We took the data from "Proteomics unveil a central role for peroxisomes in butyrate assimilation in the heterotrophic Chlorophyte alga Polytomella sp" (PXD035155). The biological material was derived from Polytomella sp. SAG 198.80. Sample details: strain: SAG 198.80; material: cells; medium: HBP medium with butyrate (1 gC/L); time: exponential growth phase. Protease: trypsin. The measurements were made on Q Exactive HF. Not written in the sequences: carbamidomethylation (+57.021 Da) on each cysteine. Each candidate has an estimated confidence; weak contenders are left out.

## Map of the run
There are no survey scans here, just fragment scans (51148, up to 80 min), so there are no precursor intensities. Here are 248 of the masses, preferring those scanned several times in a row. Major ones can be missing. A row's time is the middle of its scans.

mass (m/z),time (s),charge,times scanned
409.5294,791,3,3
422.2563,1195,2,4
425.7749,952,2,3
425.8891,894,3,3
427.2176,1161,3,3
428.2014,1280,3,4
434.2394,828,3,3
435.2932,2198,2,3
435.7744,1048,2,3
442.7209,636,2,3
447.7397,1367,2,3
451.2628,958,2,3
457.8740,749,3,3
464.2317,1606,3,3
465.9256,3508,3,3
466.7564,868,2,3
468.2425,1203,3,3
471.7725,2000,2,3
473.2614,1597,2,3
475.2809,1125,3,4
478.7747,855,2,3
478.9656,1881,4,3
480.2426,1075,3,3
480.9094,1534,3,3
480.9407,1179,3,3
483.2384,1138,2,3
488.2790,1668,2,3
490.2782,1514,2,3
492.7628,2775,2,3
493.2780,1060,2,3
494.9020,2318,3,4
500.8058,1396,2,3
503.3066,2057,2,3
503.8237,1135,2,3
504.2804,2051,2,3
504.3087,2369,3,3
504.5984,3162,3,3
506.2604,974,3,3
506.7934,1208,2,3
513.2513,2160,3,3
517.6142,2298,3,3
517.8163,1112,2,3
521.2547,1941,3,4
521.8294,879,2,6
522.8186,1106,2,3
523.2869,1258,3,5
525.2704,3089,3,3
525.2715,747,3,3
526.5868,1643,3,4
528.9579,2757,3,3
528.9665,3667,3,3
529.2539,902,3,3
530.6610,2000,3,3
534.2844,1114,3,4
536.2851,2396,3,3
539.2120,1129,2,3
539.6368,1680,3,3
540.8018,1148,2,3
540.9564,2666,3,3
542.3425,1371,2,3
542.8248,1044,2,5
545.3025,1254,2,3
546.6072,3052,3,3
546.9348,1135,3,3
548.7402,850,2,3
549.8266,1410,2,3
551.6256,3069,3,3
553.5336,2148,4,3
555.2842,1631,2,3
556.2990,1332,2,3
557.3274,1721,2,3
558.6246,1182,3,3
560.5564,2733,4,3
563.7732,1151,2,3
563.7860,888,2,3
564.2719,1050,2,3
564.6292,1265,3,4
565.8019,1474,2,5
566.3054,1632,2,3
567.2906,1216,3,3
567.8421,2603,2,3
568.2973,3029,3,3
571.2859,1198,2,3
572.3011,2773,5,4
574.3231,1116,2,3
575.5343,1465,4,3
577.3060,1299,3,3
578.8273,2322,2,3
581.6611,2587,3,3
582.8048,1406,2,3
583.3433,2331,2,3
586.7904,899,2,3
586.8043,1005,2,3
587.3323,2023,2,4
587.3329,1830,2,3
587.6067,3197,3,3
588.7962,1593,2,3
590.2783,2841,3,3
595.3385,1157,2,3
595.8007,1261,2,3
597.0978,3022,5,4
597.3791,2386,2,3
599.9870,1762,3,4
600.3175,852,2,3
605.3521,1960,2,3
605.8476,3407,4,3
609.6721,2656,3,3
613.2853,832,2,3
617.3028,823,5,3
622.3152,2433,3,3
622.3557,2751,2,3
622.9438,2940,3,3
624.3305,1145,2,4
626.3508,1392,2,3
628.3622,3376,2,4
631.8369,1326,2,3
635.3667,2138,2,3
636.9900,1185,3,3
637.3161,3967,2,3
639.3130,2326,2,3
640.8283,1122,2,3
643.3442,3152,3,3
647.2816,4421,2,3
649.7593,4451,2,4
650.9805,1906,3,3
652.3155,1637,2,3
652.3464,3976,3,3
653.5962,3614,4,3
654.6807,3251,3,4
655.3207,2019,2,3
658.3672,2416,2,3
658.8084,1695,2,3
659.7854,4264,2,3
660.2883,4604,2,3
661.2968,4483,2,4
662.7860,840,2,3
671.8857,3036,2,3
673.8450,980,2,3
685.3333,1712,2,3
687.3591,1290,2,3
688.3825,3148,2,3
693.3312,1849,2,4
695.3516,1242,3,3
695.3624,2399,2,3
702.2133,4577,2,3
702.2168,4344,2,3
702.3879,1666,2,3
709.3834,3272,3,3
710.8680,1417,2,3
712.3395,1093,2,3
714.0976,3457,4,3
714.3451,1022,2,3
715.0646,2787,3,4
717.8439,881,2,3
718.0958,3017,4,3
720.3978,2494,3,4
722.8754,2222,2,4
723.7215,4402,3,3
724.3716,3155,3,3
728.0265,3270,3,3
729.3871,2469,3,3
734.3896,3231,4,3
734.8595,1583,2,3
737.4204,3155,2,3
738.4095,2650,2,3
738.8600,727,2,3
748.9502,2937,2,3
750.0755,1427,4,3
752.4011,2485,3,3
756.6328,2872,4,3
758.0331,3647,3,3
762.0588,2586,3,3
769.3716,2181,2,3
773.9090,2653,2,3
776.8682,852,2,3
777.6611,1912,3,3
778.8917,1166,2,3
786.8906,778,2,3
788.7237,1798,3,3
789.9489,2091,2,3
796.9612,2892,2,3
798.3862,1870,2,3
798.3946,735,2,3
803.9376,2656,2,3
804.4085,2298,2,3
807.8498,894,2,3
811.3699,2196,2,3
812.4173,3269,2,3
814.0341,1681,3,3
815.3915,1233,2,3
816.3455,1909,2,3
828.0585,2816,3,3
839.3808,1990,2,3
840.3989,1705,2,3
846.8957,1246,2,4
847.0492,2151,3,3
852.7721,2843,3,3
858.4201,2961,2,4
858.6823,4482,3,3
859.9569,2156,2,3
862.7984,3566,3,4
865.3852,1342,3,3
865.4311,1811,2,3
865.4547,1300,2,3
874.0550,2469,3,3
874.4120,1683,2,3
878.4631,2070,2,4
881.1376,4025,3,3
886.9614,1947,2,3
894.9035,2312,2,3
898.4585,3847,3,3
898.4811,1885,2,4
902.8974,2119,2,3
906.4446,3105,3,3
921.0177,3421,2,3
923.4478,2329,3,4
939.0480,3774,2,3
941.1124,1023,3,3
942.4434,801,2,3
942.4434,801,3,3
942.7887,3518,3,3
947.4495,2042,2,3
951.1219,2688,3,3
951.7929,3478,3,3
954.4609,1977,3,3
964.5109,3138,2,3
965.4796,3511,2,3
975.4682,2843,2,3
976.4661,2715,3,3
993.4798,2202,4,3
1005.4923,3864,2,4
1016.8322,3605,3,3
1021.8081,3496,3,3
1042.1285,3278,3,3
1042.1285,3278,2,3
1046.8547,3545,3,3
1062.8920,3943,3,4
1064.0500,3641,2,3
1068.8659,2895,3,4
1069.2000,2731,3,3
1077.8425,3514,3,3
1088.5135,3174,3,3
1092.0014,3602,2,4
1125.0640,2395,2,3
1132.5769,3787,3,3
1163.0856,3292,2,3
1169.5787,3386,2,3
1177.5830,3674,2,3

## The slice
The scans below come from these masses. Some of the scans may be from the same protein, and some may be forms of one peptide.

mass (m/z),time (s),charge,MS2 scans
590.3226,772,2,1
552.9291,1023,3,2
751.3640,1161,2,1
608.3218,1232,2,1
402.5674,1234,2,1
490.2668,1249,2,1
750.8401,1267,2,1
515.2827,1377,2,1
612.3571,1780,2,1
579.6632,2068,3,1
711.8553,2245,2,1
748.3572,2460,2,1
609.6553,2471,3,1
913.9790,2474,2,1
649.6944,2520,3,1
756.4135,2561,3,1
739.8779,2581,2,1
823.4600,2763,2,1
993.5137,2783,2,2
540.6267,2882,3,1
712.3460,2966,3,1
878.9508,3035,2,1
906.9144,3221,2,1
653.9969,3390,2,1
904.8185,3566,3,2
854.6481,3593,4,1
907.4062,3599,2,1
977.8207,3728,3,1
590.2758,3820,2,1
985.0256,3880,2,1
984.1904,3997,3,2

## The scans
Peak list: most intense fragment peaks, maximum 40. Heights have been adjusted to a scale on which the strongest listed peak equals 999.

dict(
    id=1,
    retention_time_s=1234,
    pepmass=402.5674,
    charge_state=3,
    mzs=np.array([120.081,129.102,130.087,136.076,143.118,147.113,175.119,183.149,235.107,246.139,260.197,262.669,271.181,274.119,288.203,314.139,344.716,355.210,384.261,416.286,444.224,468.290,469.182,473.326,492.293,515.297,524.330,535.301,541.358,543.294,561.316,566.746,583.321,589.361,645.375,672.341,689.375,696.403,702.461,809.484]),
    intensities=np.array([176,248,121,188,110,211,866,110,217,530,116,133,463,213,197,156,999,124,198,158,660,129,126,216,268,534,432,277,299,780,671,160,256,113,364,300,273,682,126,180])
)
Possible peptides:
1. VAEPIIDLHAK	0.90
From: DNA2/NAM7 helicase helicase domain-containing protein (PPAR00522_LOCUS12675, A0A7S0V8T9, Polytomella parva)
Assigned peaks:
y1-H2O: 129.102
y1-NH3: 130.087
a2: 143.118
y1: 147.113
y3: 355.210
y4: 468.290
y5: 583.321
y6: 696.403
y7: 809.484

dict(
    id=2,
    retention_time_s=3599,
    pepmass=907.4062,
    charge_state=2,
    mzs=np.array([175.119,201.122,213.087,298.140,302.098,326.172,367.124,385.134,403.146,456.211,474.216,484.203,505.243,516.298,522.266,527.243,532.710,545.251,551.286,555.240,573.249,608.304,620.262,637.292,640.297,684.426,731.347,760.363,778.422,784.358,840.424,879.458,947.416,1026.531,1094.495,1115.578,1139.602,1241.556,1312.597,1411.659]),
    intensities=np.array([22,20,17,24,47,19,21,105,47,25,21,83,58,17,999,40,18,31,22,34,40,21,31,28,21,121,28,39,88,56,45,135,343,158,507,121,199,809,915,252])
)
Possible peptides:
1. N(+0.98)GETVAFFYFDPYSR	0.98
From: oligopeptidase A (PPAR00522_LOCUS4570, A0A7S0UST3, Polytomella parva)
Assigned peaks:
y1: 175.119
TV internal: 201.122
DP internal: 213.087
b3: 302.098
b4-H2O: 385.134
b4: 403.146
y7²⁺: 474.216
b5-H2O: 484.203
y4-NH3: 505.243
y4: 522.266
a6: 545.251
b6-H2O: 555.240
b6: 573.249
y5-NH3: 620.262
y5: 637.292
y6: 784.358
y7: 947.416
y8: 1094.495
y9: 1241.556
y10: 1312.597
y11: 1411.659

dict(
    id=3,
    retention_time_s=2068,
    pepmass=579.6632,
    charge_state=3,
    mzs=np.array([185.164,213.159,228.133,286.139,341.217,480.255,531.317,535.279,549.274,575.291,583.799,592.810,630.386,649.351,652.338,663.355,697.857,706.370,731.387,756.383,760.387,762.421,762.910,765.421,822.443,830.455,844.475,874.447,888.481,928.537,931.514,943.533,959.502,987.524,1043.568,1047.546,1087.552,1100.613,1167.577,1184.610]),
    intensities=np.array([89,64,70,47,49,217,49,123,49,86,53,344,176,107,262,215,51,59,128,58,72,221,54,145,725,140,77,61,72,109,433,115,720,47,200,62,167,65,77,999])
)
Possible peptides:
1. VLLNLPQHGIGGIYSR	0.99
From: Uncharacterized protein (PPAR00522_LOCUS293, A0A7S0UM05, Polytomella parva)
Assigned peaks:
a2: 185.164
b2: 213.159
LN internal: 228.133
LLN internal: 341.217
y9²⁺: 480.255
y10-H2O²⁺: 535.279
y11-H2O²⁺: 583.799
y11²⁺: 592.810
y12²⁺: 649.351
y6: 652.338
y13-NH3²⁺: 697.857
y13²⁺: 706.370
y14²⁺: 762.910
y7: 765.421
y8: 822.443
y9: 959.502
y10: 1087.552
y11-NH3: 1167.577
y11: 1184.610

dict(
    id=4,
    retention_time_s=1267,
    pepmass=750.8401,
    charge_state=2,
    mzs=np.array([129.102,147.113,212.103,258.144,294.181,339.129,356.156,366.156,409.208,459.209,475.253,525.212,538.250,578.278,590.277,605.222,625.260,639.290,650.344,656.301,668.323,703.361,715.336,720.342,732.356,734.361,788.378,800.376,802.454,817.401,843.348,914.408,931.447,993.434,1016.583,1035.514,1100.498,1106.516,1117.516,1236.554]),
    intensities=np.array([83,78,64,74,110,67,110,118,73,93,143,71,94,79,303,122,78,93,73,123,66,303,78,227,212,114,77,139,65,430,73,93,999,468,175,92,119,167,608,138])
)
Possible peptides:
1. DGPNWNNLDEAQK	0.99
From: oligopeptidase A (PPAR00522_LOCUS4570, A0A7S0UST3, Polytomella parva)
Assigned peaks:
y1-H2O: 129.102
y1: 147.113
PN internal: 212.103
y2-NH3: 258.144
y7²⁺: 409.208
y4: 475.253
y5: 590.277
y11-NH3²⁺: 656.301
y6: 703.361
y7-NH3: 800.376
y7: 817.401
y8-NH3: 914.408
y8: 931.447
y9-NH3: 1100.498
y9: 1117.516

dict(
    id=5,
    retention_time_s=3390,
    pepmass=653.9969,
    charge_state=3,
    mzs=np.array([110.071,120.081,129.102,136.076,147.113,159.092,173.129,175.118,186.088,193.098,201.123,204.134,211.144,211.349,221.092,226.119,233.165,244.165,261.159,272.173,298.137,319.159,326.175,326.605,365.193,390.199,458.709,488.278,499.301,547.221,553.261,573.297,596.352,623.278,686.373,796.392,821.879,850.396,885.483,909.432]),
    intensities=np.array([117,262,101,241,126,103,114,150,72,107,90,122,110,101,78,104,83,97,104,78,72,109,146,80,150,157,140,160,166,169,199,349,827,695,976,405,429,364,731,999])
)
Possible peptides:
1. GTPLDFIAHVGDLAYADGK	0.90
From: Purple acid phosphatase (PPAR00522_LOCUS12007, A0A7S0V349, Polytomella parva)
Assigned peaks:
immonium H: 110.071
immonium F: 120.081
y1-H2O: 129.102
immonium Y: 136.076
y1: 147.113
y2: 204.134
y3: 319.159
AHVG internal: 365.193
y4: 390.199
y5: 553.261
y15²⁺: 796.392
y9: 909.432

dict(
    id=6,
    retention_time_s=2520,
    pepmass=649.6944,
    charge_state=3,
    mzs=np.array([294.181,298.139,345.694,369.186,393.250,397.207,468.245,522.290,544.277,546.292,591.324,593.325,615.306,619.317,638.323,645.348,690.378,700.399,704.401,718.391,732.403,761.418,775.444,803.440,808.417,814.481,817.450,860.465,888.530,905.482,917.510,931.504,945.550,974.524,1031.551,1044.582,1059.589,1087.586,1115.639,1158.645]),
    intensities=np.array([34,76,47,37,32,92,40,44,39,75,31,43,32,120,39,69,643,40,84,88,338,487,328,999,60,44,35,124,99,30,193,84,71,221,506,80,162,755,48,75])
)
Possible peptides:
1. FRDTVLALGGGVAPAEVFK	0.99
From: oligopeptidase A (PPAR00522_LOCUS4570, A0A7S0UST3, Polytomella parva)
Assigned peaks:
y2: 294.181
PAE internal: 298.139
y6²⁺: 345.694
y3: 393.250
PAEV internal: 397.207
y4: 522.290
PAEVF internal: 544.277
a5: 591.324
y5: 593.325
b5: 619.317
y6: 690.378
b6: 732.403
y7: 761.418
a7: 775.444
b7: 803.440
y9: 917.510
y10: 974.524
y11: 1031.551
a11: 1059.589
b11: 1087.586

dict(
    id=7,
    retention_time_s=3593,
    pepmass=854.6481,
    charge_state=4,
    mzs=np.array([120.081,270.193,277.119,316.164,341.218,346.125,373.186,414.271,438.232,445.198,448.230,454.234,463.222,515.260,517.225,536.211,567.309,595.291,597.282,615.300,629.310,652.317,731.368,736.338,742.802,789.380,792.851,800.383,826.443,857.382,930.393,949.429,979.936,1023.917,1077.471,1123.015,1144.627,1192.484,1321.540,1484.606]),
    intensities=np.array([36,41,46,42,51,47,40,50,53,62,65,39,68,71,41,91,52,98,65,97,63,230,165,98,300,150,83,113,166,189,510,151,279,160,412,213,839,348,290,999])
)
Possible peptides:
1. AVTDEVLAGPFAAQSVFEVYEDQCHGFMAAR	0.90
From: Dienelactone hydrolase domain-containing protein (PPAR00522_LOCUS7713, A0A7S0UT84, Polytomella parva)
Assigned peaks:
immonium F: 120.081
FE internal: 277.119
PFA internal: 316.164
VLAG internal: 341.218
TDE internal: 346.125
AGPF internal: 373.186
y4: 448.230
PFAAQ internal: 515.260
y5: 595.291
b6-H2O: 597.282
b6: 615.300
y6: 652.317
y12²⁺: 742.802
y7: 789.380
y15²⁺: 930.393
y8: 949.429
y16²⁺: 979.936
y9: 1077.471
y19²⁺: 1123.015
y10: 1192.484
y11: 1321.540
y12: 1484.606

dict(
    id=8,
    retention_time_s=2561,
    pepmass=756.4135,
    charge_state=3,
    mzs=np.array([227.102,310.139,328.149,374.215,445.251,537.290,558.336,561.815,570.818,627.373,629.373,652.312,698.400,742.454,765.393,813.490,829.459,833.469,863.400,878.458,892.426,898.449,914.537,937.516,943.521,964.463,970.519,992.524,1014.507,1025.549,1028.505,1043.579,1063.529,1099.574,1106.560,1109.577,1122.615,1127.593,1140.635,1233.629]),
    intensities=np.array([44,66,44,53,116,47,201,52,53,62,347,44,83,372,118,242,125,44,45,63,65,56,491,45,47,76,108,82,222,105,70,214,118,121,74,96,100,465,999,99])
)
Possible peptides:
1. LVTDKADVDGLPETALALAAQR	0.90
From: oligopeptidase A (PPAR00522_LOCUS4570, A0A7S0UST3, Polytomella parva)
Assigned peaks:
PE internal: 227.102
PET-H2O internal: 310.139
PET internal: 328.149
y3: 374.215
y4: 445.251
y5: 558.336
y11-H2O²⁺: 561.815
y11²⁺: 570.818
y12²⁺: 627.373
y6: 629.373
y7: 742.454
y8: 813.490
y9: 914.537
b10: 1014.507
y10: 1043.579
b11-H2O: 1109.577
y11-H2O: 1122.615
b11: 1127.593
y11: 1140.635

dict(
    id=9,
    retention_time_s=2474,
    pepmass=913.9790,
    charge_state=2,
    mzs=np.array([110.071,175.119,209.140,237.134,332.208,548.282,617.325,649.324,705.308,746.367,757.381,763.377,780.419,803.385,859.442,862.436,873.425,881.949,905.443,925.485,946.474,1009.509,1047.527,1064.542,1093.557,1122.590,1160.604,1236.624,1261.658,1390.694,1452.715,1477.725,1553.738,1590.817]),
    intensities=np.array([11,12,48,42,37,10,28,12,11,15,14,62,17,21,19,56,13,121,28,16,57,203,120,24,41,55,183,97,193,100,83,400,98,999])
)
Possible peptides:
1. HVLSETLTSIEELEAR	0.99
From: oligopeptidase A (PPAR00522_LOCUS4570, A0A7S0UST3, Polytomella parva)
Assigned peaks:
immonium H: 110.071
y1: 175.119
a2: 209.140
b2: 237.134
b3-H2O: 332.208
b5-H2O: 548.282
y5: 617.325
b6-H2O: 649.324
y6: 746.367
b7: 780.419
y7: 859.442
y8: 946.474
y9: 1047.527
y10: 1160.604
y11: 1261.658
y12: 1390.694
y13: 1477.725
y14: 1590.817

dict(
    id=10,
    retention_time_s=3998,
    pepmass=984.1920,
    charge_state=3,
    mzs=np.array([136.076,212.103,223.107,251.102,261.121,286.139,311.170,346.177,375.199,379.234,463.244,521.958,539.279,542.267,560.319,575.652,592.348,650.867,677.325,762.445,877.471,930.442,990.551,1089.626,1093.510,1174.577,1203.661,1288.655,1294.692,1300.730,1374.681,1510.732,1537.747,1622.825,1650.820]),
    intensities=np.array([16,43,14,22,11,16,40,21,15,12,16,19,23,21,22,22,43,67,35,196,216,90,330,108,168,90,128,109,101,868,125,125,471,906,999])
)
Possible peptides:
1. YSISDEELRPYLALPNVLDGLFNLAK	0.90
From: oligopeptidase A (PPAR00522_LOCUS4570, A0A7S0UST3, Polytomella parva)
Assigned peaks:
immonium Y: 136.076
PN internal: 212.103
a2: 223.107
b2: 251.102
PY internal: 261.121
LDG internal: 286.139
PNV internal: 311.170
b3-H2O: 346.177
LFN internal: 375.199
PNVLD internal: 539.279
y5: 592.348
y12²⁺: 650.867
b11²⁺: 677.325
y7: 762.445
y8: 877.471
y9: 990.551
y10: 1089.626
b9: 1093.510
y11: 1203.661
y12: 1300.730
b13: 1537.747
a14: 1622.825
b14: 1650.820

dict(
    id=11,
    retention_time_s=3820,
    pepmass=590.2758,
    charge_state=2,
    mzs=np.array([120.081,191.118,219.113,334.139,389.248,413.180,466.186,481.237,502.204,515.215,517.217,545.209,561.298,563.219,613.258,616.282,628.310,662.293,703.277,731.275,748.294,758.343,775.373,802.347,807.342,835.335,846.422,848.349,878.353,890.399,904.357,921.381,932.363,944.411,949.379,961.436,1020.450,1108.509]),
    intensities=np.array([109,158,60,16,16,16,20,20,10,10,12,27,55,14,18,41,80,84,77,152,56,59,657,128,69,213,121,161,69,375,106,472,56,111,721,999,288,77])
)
Possible peptides: unidentified

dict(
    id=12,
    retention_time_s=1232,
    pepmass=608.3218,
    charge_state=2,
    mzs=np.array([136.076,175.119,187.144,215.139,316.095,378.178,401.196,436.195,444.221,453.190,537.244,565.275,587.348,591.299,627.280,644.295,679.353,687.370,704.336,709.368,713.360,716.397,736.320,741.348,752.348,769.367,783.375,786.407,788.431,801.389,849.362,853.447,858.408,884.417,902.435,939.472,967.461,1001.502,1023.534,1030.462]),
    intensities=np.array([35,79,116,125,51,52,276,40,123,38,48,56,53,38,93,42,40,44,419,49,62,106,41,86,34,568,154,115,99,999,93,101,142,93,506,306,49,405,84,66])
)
Possible peptides:
1. TLVTPPYPGDR	0.99
From: oligopeptidase A (PPAR00522_LOCUS4570, A0A7S0UST3, Polytomella parva)
Assigned peaks:
immonium Y: 136.076
y1: 175.119
a2: 187.144
b2: 215.139
y7²⁺: 401.196
y4: 444.221
PPYPGD internal: 627.280
y6: 704.336
y7-H2O: 783.375
y7: 801.389
y8-H2O: 884.417
y8: 902.435
y9: 1001.502

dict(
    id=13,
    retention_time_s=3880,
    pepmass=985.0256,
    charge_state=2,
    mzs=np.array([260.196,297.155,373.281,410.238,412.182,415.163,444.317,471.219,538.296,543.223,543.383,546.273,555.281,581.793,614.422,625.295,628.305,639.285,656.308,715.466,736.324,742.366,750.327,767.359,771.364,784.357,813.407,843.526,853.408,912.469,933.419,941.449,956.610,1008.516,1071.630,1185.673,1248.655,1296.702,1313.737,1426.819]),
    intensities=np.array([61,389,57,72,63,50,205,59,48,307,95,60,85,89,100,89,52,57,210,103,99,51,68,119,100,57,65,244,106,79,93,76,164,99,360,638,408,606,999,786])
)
Possible peptides:
1. MDPAQIQNDIQTAVALLK	0.99
From: Dienelactone hydrolase domain-containing protein (PPAR00522_LOCUS7713, A0A7S0UT84, Polytomella parva)
Assigned peaks:
y2: 260.196
PAQ internal: 297.155
y3: 373.281
PAQI internal: 410.238
DPAQ internal: 412.182
b4: 415.163
y4: 444.317
IQND internal: 471.219
PAQIQ internal: 538.296
b5: 543.223
y5: 543.383
y6: 614.422
a6: 628.305
b6-NH3: 639.285
b6: 656.308
y7: 715.466
b7: 784.357
y8: 843.526
y9: 956.610
y10: 1071.630
y11: 1185.673
y12-NH3: 1296.702
y12: 1313.737
y13: 1426.819

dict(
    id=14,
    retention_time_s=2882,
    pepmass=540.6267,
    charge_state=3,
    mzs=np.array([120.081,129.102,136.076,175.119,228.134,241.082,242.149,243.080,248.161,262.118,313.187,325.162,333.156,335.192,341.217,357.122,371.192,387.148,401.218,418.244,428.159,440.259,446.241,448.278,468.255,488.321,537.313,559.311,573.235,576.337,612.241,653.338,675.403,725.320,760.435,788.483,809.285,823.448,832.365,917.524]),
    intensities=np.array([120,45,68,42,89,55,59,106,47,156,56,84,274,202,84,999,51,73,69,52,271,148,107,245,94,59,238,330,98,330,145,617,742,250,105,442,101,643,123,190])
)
Possible peptides:
1. FNAIQEELVQLSTK	0.99
From: oligopeptidase A (PPAR00522_LOCUS4570, A0A7S0UST3, Polytomella parva)
Assigned peaks:
immonium F: 120.081
y1-H2O: 129.102
y2: 248.161
b2: 262.118
AIQ internal: 313.187
b3: 333.156
y3: 335.192
LVQ internal: 341.217
IQE internal: 371.192
QEE internal: 387.148
a4: 418.244
b4: 446.241
y4: 448.278
y5-NH3: 559.311
y5: 576.337
y6: 675.403
y7: 788.483
y8: 917.524

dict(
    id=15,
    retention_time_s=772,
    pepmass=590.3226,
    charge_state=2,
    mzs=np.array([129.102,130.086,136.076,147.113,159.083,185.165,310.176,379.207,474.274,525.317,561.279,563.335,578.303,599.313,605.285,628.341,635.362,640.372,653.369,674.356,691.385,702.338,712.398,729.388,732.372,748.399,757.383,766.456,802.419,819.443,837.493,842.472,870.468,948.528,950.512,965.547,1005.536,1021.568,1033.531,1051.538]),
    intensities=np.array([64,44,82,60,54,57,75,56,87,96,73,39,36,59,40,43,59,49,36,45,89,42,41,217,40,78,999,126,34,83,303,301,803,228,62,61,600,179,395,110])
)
Possible peptides:
1. SAALREELYK	0.99
From: oligopeptidase A (PPAR00522_LOCUS4570, A0A7S0UST3, Polytomella parva)
Assigned peaks:
y1-H2O: 129.102
y1-NH3: 130.086
immonium Y: 136.076
y1: 147.113
y2: 310.176
b6: 628.341
a7: 729.388
b7: 757.383
y6-H2O: 819.443
a8: 842.472
b8: 870.468
a9: 1005.536
y8: 1021.568
b9: 1033.531
Probable co-eluting peptide: VLQAIQHIQK [z=2] - y4 525.317, y5 653.369, y6 766.456, y7 837.493, y8 965.547

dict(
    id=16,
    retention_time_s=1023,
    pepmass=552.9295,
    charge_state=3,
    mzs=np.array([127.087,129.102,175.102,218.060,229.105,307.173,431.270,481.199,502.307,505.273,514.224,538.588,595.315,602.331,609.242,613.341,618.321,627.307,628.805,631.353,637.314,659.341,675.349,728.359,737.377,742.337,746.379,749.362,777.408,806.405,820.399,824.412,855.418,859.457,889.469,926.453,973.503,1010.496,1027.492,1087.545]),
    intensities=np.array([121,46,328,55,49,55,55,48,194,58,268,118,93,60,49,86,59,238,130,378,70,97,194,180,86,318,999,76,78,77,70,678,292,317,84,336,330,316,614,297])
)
Against scan 4, this peptide measures about 156.10 Da heavier. Shifted by that mass: that scan's y4 to 631.353 (y5 here), y5 to 746.379 (y6 here), y6 to 859.457 (y7 here), y7 to 973.503 (y8 here), y8 to 1087.545 (y9 here).
Possible peptides:
1. DGPNWNNLDEAQKR	0.99
From: oligopeptidase A (PPAR00522_LOCUS4570, A0A7S0UST3, Polytomella parva)
Assigned peaks:
y5-H2O²⁺: 307.173
y3: 431.270
y4: 502.307
y5-H2O: 613.341
y10-NH3²⁺: 628.805
y5: 631.353
y10²⁺: 637.314
y6-H2O: 728.359
y6: 746.379
y7: 859.457
y8: 973.503
y9: 1087.545

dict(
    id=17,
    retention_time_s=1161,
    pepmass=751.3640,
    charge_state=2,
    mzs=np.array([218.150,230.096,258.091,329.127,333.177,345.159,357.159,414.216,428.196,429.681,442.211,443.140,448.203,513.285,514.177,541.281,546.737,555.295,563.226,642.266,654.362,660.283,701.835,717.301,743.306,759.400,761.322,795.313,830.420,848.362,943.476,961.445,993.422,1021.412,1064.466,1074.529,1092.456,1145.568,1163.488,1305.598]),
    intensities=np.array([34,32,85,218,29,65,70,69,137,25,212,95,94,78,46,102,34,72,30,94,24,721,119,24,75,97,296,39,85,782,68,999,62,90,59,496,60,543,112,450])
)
Possible peptides:
1. VPCAIISTPDDDAK	0.99
From: Dienelactone hydrolase domain-containing protein (PPAR00522_LOCUS7713, A0A7S0UT84, Polytomella parva)
Assigned peaks:
y2: 218.150
PC-CO internal: 230.096
PC internal: 258.091
PCA internal: 329.127
y3: 333.177
CAI internal: 345.159
b3: 357.159
b4: 428.196
PCAI internal: 442.211
PDDD internal: 443.140
y4: 448.203
a5: 513.285
PDDDA internal: 514.177
b5: 541.281
PCAII internal: 555.295
y5: 563.226
y6-H2O: 642.266
b6: 654.362
y6: 660.283
y13²⁺: 701.835
y8: 848.362
y9: 961.445
y10: 1074.529
y11: 1145.568
y12: 1305.598

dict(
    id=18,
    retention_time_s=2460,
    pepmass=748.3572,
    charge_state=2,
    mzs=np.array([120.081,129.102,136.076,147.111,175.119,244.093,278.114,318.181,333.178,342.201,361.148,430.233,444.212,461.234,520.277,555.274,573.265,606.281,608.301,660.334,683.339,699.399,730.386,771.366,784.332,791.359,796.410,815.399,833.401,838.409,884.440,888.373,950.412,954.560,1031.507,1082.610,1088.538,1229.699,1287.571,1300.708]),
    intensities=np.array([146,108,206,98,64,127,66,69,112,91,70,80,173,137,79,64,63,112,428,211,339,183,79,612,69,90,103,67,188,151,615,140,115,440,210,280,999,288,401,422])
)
Possible peptides:
1. GDAYGFLYFQGEK at M+1	0.90
From: Uncharacterized protein (PPAR00522_LOCUS293, A0A7S0UM05, Polytomella parva)
Assigned peaks:
immonium F: 120.081
y1-H2O: 129.102
immonium Y: 136.076
y1: 147.111
b3: 244.093
GFL internal: 318.181
y3: 333.178
y4-NH3: 444.212
y4: 461.234
y5: 608.301
y6: 771.366
y7: 884.440
y8: 1031.507
y9: 1088.538

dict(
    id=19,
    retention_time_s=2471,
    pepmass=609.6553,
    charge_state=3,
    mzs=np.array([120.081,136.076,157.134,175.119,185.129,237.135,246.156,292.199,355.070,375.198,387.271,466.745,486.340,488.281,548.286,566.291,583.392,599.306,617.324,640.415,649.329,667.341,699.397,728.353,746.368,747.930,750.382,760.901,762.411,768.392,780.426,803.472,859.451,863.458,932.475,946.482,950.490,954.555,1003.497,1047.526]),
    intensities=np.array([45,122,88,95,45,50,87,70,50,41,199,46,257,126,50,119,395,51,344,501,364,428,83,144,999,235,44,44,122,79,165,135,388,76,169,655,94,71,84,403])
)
The same neutral mass as scan 9, at another charge and at about the same time. Recurring here: that scan's b2, b7, y1, y5, y6, y7, y8 and y9.
Possible peptides:
1. HVLSETLTSIEELEAR	0.99
From: oligopeptidase A (PPAR00522_LOCUS4570, A0A7S0UST3, Polytomella parva)
Assigned peaks:
y1: 175.119
b2: 237.135
y2: 246.156
y3: 375.198
y4: 488.281
b5-H2O: 548.286
b5: 566.291
y5: 617.324
b6-H2O: 649.329
b6: 667.341
y6-H2O: 728.353
y6: 746.368
b7-H2O: 762.411
b7: 780.426
y7: 859.451
b8-H2O: 863.458
y8: 946.482
b9-H2O: 950.490
y9: 1047.526

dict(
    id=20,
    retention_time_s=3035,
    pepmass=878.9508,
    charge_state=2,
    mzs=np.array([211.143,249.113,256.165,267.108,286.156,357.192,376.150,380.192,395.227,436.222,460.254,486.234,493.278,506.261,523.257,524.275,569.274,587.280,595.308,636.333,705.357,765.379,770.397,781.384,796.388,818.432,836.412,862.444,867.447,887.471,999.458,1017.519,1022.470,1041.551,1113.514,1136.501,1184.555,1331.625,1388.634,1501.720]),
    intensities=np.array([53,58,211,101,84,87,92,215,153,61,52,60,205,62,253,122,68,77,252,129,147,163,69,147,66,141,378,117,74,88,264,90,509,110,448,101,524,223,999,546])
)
Possible peptides:
1. AALLGFANYAELSMASK	0.99
From: oligopeptidase A (PPAR00522_LOCUS4570, A0A7S0UST3, Polytomella parva)
Assigned peaks:
b3: 256.165
y4: 436.222
y5: 523.257
y6: 636.333
y7: 765.379
y8: 836.412
y9: 999.458
y10: 1113.514
y11: 1184.555
y12: 1331.625
y13: 1388.634
y14: 1501.720

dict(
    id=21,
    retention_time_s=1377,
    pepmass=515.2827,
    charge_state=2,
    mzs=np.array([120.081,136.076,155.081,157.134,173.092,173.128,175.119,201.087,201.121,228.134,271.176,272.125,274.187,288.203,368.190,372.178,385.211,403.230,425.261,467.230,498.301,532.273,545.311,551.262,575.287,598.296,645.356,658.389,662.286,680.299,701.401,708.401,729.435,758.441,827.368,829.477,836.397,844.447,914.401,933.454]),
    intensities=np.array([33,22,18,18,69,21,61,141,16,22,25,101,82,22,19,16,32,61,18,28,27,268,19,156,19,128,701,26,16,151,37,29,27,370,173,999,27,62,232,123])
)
Possible peptides:
1. AEALLEEVR	0.99
From: oligopeptidase A (PPAR00522_LOCUS4570, A0A7S0UST3, Polytomella parva)
Assigned peaks:
a2: 173.092
y1: 175.119
b2: 201.087
b3: 272.125
y2: 274.187
LEE internal: 372.178
b4: 385.211
y3: 403.230
y4: 532.273
y5: 645.356
y6: 758.441
y7: 829.477

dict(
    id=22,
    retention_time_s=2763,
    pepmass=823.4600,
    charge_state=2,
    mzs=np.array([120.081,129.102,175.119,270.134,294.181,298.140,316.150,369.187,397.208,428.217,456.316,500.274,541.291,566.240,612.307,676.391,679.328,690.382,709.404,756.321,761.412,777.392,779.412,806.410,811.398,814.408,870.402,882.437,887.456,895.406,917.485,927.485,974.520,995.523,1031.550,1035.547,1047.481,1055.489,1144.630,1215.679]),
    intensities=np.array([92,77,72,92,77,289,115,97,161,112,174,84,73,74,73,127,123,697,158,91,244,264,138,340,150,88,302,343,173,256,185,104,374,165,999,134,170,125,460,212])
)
Possible peptides:
1. DTVLALGGGVAPAEVFK at M+2	0.99
From: oligopeptidase A (PPAR00522_LOCUS4570, A0A7S0UST3, Polytomella parva)
Assigned peaks:
immonium F: 120.081
y1-H2O: 129.102
y2: 294.181
b3-H2O: 298.140
b3: 316.150
PAEV internal: 397.208
b5: 500.274
y6: 690.382
y7: 761.412
y10: 974.520
y11: 1031.550
y12: 1144.630
y13: 1215.679

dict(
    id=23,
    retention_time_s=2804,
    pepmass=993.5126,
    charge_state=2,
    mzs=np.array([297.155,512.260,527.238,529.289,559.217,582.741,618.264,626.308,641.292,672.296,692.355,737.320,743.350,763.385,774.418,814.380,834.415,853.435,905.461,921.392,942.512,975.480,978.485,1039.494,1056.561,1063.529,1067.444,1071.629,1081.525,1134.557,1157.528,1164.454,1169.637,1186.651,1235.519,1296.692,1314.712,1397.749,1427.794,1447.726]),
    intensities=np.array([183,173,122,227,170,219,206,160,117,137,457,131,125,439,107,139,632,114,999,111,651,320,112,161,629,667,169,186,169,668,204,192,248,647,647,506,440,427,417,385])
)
Possible peptides:
1. M(+15.99)DPAQIQN(+0.98)DIQTAVALLK	0.50
2. none of these	0.50
From: Dienelactone hydrolase domain-containing protein (PPAR00522_LOCUS7713, A0A7S0UT84, Polytomella parva), if the peptide is right
Assigned peaks:
PAQ internal: 297.155
b5: 559.217
b6: 672.296
y10: 1071.629
y11-NH3: 1169.637
y11: 1186.651
y12-H2O: 1296.692
y12: 1314.712
y13: 1427.794

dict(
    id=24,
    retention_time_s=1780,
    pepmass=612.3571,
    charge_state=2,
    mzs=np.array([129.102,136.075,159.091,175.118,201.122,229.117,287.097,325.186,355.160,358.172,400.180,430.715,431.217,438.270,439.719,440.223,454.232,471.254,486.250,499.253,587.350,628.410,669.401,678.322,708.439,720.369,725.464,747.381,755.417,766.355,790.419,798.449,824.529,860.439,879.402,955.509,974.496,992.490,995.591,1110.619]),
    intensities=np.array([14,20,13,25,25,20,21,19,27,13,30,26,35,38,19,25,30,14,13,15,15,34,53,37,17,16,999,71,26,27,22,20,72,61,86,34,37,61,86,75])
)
Possible peptides:
1. LDGNVPGAVLIR	0.99
From: Uncharacterized protein (PPAR00522_LOCUS15846, A0A7S0YLA3, Polytomella parva)
Assigned peaks:
y1: 175.118
a2: 201.122
b2: 229.117
DGN internal: 287.097
VPGA internal: 325.186
b4: 400.180
PGAVL internal: 438.270
a5: 471.254
b5: 499.253
y6: 628.410
y7-NH3: 708.439
y7: 725.464
y8: 824.529
y10: 995.591
y11: 1110.619

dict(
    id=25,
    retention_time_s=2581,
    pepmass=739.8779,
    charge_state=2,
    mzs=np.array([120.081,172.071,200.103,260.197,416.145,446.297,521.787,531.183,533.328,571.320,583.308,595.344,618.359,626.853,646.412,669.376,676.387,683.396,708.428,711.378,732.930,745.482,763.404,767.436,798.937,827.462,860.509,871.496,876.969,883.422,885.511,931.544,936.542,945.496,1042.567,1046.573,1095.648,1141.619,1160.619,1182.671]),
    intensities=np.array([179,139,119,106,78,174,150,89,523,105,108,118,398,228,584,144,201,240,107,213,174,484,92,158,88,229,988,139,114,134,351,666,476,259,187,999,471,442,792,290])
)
Possible peptides:
1. GNFNDADVLSSVLK	0.99
From: Dienelactone hydrolase domain-containing protein (PPAR00522_LOCUS7713, A0A7S0UT84, Polytomella parva)
Assigned peaks:
immonium F: 120.081
b2: 172.071
y2: 260.197
y4: 446.297
b5-NH3: 531.183
y5: 533.328
y6: 646.412
y7: 745.482
y8: 860.509
y9: 931.544
y10: 1046.573
y11: 1160.619

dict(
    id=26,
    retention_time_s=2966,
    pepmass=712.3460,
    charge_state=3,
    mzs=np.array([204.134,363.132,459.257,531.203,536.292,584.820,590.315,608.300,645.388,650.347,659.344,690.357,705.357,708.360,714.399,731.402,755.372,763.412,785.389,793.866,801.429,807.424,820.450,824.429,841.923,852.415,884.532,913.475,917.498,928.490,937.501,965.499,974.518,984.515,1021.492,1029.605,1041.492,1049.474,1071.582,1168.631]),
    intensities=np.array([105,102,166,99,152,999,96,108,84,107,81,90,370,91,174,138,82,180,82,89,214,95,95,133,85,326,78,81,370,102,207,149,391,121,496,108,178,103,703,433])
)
Possible peptides:
1. M(+15.99)NTWPYGTPPGPGIADFIGK	0.90
From: Dienelactone hydrolase domain-containing protein (PPAR00522_LOCUS7713, A0A7S0UT84, Polytomella parva)
Assigned peaks:
y2: 204.134
b3: 363.132
y9²⁺: 459.257
b4-H2O: 531.203
y11²⁺: 536.292
y12²⁺: 584.820
y6: 650.347
y16-NH3²⁺: 785.389
y8: 820.450
y9: 917.498
y10: 974.518
y11: 1071.582
y12: 1168.631

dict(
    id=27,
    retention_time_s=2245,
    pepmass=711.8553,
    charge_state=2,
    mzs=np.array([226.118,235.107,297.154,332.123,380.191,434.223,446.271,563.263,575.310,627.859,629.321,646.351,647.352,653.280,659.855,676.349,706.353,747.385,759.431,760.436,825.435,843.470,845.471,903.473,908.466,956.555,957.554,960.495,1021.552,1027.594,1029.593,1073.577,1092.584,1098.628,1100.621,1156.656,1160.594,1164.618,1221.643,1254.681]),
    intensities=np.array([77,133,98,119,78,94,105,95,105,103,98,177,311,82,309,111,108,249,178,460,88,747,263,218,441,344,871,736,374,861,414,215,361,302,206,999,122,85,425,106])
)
Possible peptides:
1. DFSLGGVALEGETK	0.99
From: oligopeptidase A (PPAR00522_LOCUS4570, A0A7S0UST3, Polytomella parva)
Assigned peaks:
a2: 235.107
b3-H2O: 332.123
y4: 434.223
y5: 563.263
y6: 676.349
y7: 747.385
y9: 903.473
y10: 960.495
y11: 1073.577

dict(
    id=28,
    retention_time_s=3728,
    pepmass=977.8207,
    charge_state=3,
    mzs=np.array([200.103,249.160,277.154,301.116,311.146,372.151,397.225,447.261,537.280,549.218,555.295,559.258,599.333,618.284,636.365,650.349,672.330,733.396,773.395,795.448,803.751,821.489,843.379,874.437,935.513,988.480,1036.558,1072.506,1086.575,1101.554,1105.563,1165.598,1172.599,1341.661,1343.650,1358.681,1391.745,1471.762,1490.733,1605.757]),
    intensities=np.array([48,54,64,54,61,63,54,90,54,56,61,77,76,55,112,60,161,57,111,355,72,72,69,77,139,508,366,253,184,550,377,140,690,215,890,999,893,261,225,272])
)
Possible peptides:
1. DANAATGPWLLTLDFPCYQPVMLHAK at M+2	0.90
From: oligopeptidase A (PPAR00522_LOCUS4570, A0A7S0UST3, Polytomella parva)
Assigned peaks:
b3: 301.116
b4: 372.151
PWL internal: 397.225
y5: 599.333
y11²⁺: 672.330
y7: 795.448
y9: 1086.575
y11: 1343.650
y12: 1490.733
y13: 1605.757

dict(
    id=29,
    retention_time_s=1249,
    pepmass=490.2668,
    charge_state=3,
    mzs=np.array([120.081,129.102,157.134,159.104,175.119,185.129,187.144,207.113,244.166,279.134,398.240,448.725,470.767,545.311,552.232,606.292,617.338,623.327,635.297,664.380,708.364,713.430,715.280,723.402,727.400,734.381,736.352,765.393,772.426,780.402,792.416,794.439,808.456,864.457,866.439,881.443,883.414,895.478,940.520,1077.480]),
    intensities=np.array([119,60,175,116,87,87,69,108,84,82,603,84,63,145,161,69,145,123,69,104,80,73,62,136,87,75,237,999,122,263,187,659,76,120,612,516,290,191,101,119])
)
Possible peptides:
1. GGLGMLKSFSSSGIK	0.60
2. none of these	0.40
From: Uncharacterized protein (PPAR00522_LOCUS15320, A0A7S0VA12, Polytomella parva), if the peptide is right
Assigned peaks:
immonium F: 120.081
y1-H2O: 129.102
y9²⁺: 470.767
y7-NH3: 708.364
y9: 940.520
Probable co-eluting peptide: LTGYFPGPK [z=2] - y2 244.166, y4 398.240, y5 545.311, y7 765.393, y8 866.439

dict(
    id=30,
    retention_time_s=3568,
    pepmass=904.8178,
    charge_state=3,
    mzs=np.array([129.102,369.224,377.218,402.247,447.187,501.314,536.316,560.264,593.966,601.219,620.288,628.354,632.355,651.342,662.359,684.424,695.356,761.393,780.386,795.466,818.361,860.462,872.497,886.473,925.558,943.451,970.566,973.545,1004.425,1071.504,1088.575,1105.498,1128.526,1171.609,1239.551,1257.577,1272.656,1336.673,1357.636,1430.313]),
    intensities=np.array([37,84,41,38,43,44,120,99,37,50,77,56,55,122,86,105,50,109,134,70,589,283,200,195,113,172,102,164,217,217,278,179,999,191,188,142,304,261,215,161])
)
Possible peptides: no peptide assigned

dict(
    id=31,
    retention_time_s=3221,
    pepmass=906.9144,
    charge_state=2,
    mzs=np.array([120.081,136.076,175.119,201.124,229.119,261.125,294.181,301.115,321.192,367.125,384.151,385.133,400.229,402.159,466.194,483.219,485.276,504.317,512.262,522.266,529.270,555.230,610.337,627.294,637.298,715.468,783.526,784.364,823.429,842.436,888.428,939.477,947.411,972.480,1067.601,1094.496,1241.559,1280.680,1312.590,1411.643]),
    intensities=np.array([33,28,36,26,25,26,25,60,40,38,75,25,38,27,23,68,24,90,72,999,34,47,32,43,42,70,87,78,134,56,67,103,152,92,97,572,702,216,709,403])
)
Compared with scan 2, this peptide measures about 0.98 Da lighter. Recurring here: scan 2's y4, y5, y6, y7, y8, y9, y10 and y11. Moved by the same mass: that scan's b3 to 301.115, b4 to 402.159.
Possible peptides:
1. NGETVAFFYFDPYSR	0.99
From: oligopeptidase A (PPAR00522_LOCUS4570, A0A7S0UST3, Polytomella parva)
Assigned peaks:
immonium F: 120.081
immonium Y: 136.076
y1: 175.119
TV internal: 201.124
PY internal: 261.125
b3: 301.115
b4-H2O: 384.151
b4-NH3: 385.133
b4: 402.159
b5-H2O: 483.219
y4: 522.266
y5: 637.298
y6: 784.364
y7: 947.411
y8: 1094.496
y9: 1241.559
y10: 1312.590
y11: 1411.643

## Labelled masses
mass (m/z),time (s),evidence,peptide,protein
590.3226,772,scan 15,SAALREELYK,oligopeptidase A (A0A7S0UST3)
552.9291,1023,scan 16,DGPNWNNLDEAQKR,oligopeptidase A (A0A7S0UST3)
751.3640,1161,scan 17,VPCAIISTPDDDAK,Dienelactone hydrolase domain-containing protein (A0A7S0UT84)
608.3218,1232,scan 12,TLVTPPYPGDR,oligopeptidase A (A0A7S0UST3)
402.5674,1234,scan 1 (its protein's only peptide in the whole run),VAEPIIDLHAK,DNA2/NAM7 helicase helicase domain-containing protein (A0A7S0V8T9) (rests on one peptide)
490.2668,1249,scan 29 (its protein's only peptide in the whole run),GGLGMLKSFSSSGIK (uncertain),"Uncharacterized protein (A0A7S0VA12), if the peptide is right (rests on one peptide)"
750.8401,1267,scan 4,DGPNWNNLDEAQK,oligopeptidase A (A0A7S0UST3)
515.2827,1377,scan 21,AEALLEEVR,oligopeptidase A (A0A7S0UST3)
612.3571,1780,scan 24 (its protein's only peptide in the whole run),LDGNVPGAVLIR,Uncharacterized protein (A0A7S0YLA3) (rests on one peptide)
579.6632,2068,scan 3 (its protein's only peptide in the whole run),VLLNLPQHGIGGIYSR,Uncharacterized protein (A0A7S0UM05) (rests on one peptide)
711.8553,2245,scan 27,DFSLGGVALEGETK,oligopeptidase A (A0A7S0UST3)
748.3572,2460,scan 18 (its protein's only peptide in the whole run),GDAYGFLYFQGEK at M+1,Uncharacterized protein (A0A7S0UM05) (rests on one peptide)
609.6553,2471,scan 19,HVLSETLTSIEELEAR,oligopeptidase A (A0A7S0UST3)
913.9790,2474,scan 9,HVLSETLTSIEELEAR,oligopeptidase A (A0A7S0UST3)
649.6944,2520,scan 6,FRDTVLALGGGVAPAEVFK,oligopeptidase A (A0A7S0UST3)
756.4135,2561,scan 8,LVTDKADVDGLPETALALAAQR,oligopeptidase A (A0A7S0UST3)
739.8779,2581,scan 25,GNFNDADVLSSVLK,Dienelactone hydrolase domain-containing protein (A0A7S0UT84)
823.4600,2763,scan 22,DTVLALGGGVAPAEVFK at M+2,oligopeptidase A (A0A7S0UST3)
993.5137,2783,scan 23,M(+15.99)DPAQIQN(+0.98)DIQTAVALLK (uncertain),"Dienelactone hydrolase domain-containing protein (A0A7S0UT84), if the peptide is right"
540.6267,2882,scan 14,FNAIQEELVQLSTK,oligopeptidase A (A0A7S0UST3)
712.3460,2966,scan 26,M(+15.99)NTWPYGTPPGPGIADFIGK,Dienelactone hydrolase domain-containing protein (A0A7S0UT84)
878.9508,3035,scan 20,AALLGFANYAELSMASK,oligopeptidase A (A0A7S0UST3)
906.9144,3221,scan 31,NGETVAFFYFDPYSR,oligopeptidase A (A0A7S0UST3)
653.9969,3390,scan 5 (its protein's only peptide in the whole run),GTPLDFIAHVGDLAYADGK,Purple acid phosphatase (A0A7S0V349) (rests on one peptide)
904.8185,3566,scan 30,no label,-
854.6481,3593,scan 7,AVTDEVLAGPFAAQSVFEVYEDQCHGFMAAR,Dienelactone hydrolase domain-containing protein (A0A7S0UT84)
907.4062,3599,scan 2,N(+0.98)GETVAFFYFDPYSR,oligopeptidase A (A0A7S0UST3)
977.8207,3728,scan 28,DANAATGPWLLTLDFPCYQPVMLHAK at M+2,oligopeptidase A (A0A7S0UST3)
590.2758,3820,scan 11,no label,-
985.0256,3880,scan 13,MDPAQIQNDIQTAVALLK,Dienelactone hydrolase domain-containing protein (A0A7S0UT84)
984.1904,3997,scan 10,YSISDEELRPYLALPNVLDGLFNLAK,oligopeptidase A (A0A7S0UST3)

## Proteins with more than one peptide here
- Scans 2, 4, 6, 8, 9, 10, 12, 14, 15, 16, 19, 20, 21, 22, 27, 28 and 31: 15 peptides of oligopeptidase A (PPAR00522_LOCUS4570, A0A7S0UST3, Polytomella parva). These scans cover residues 110-125, 200-213, 221-234, 237-250, 265-286, 294-329, 357-373, 380-388, 440-465, 494-508, 695-705 and 757-775 of its 800 residues.
- Scans 3 and 18: 2 peptides of Uncharacterized protein (PPAR00522_LOCUS293, A0A7S0UM05, Polytomella parva). These scans cover residues 18-33 and 59-71 of its 122 residues.
- Scans 7, 13, 17, 25 and 26: 5 peptides of Dienelactone hydrolase domain-containing protein (PPAR00522_LOCUS7713, A0A7S0UT84, Polytomella parva). These scans cover residues 85-122 and 175-233 of its 246 residues. Scan 23 may belong here too.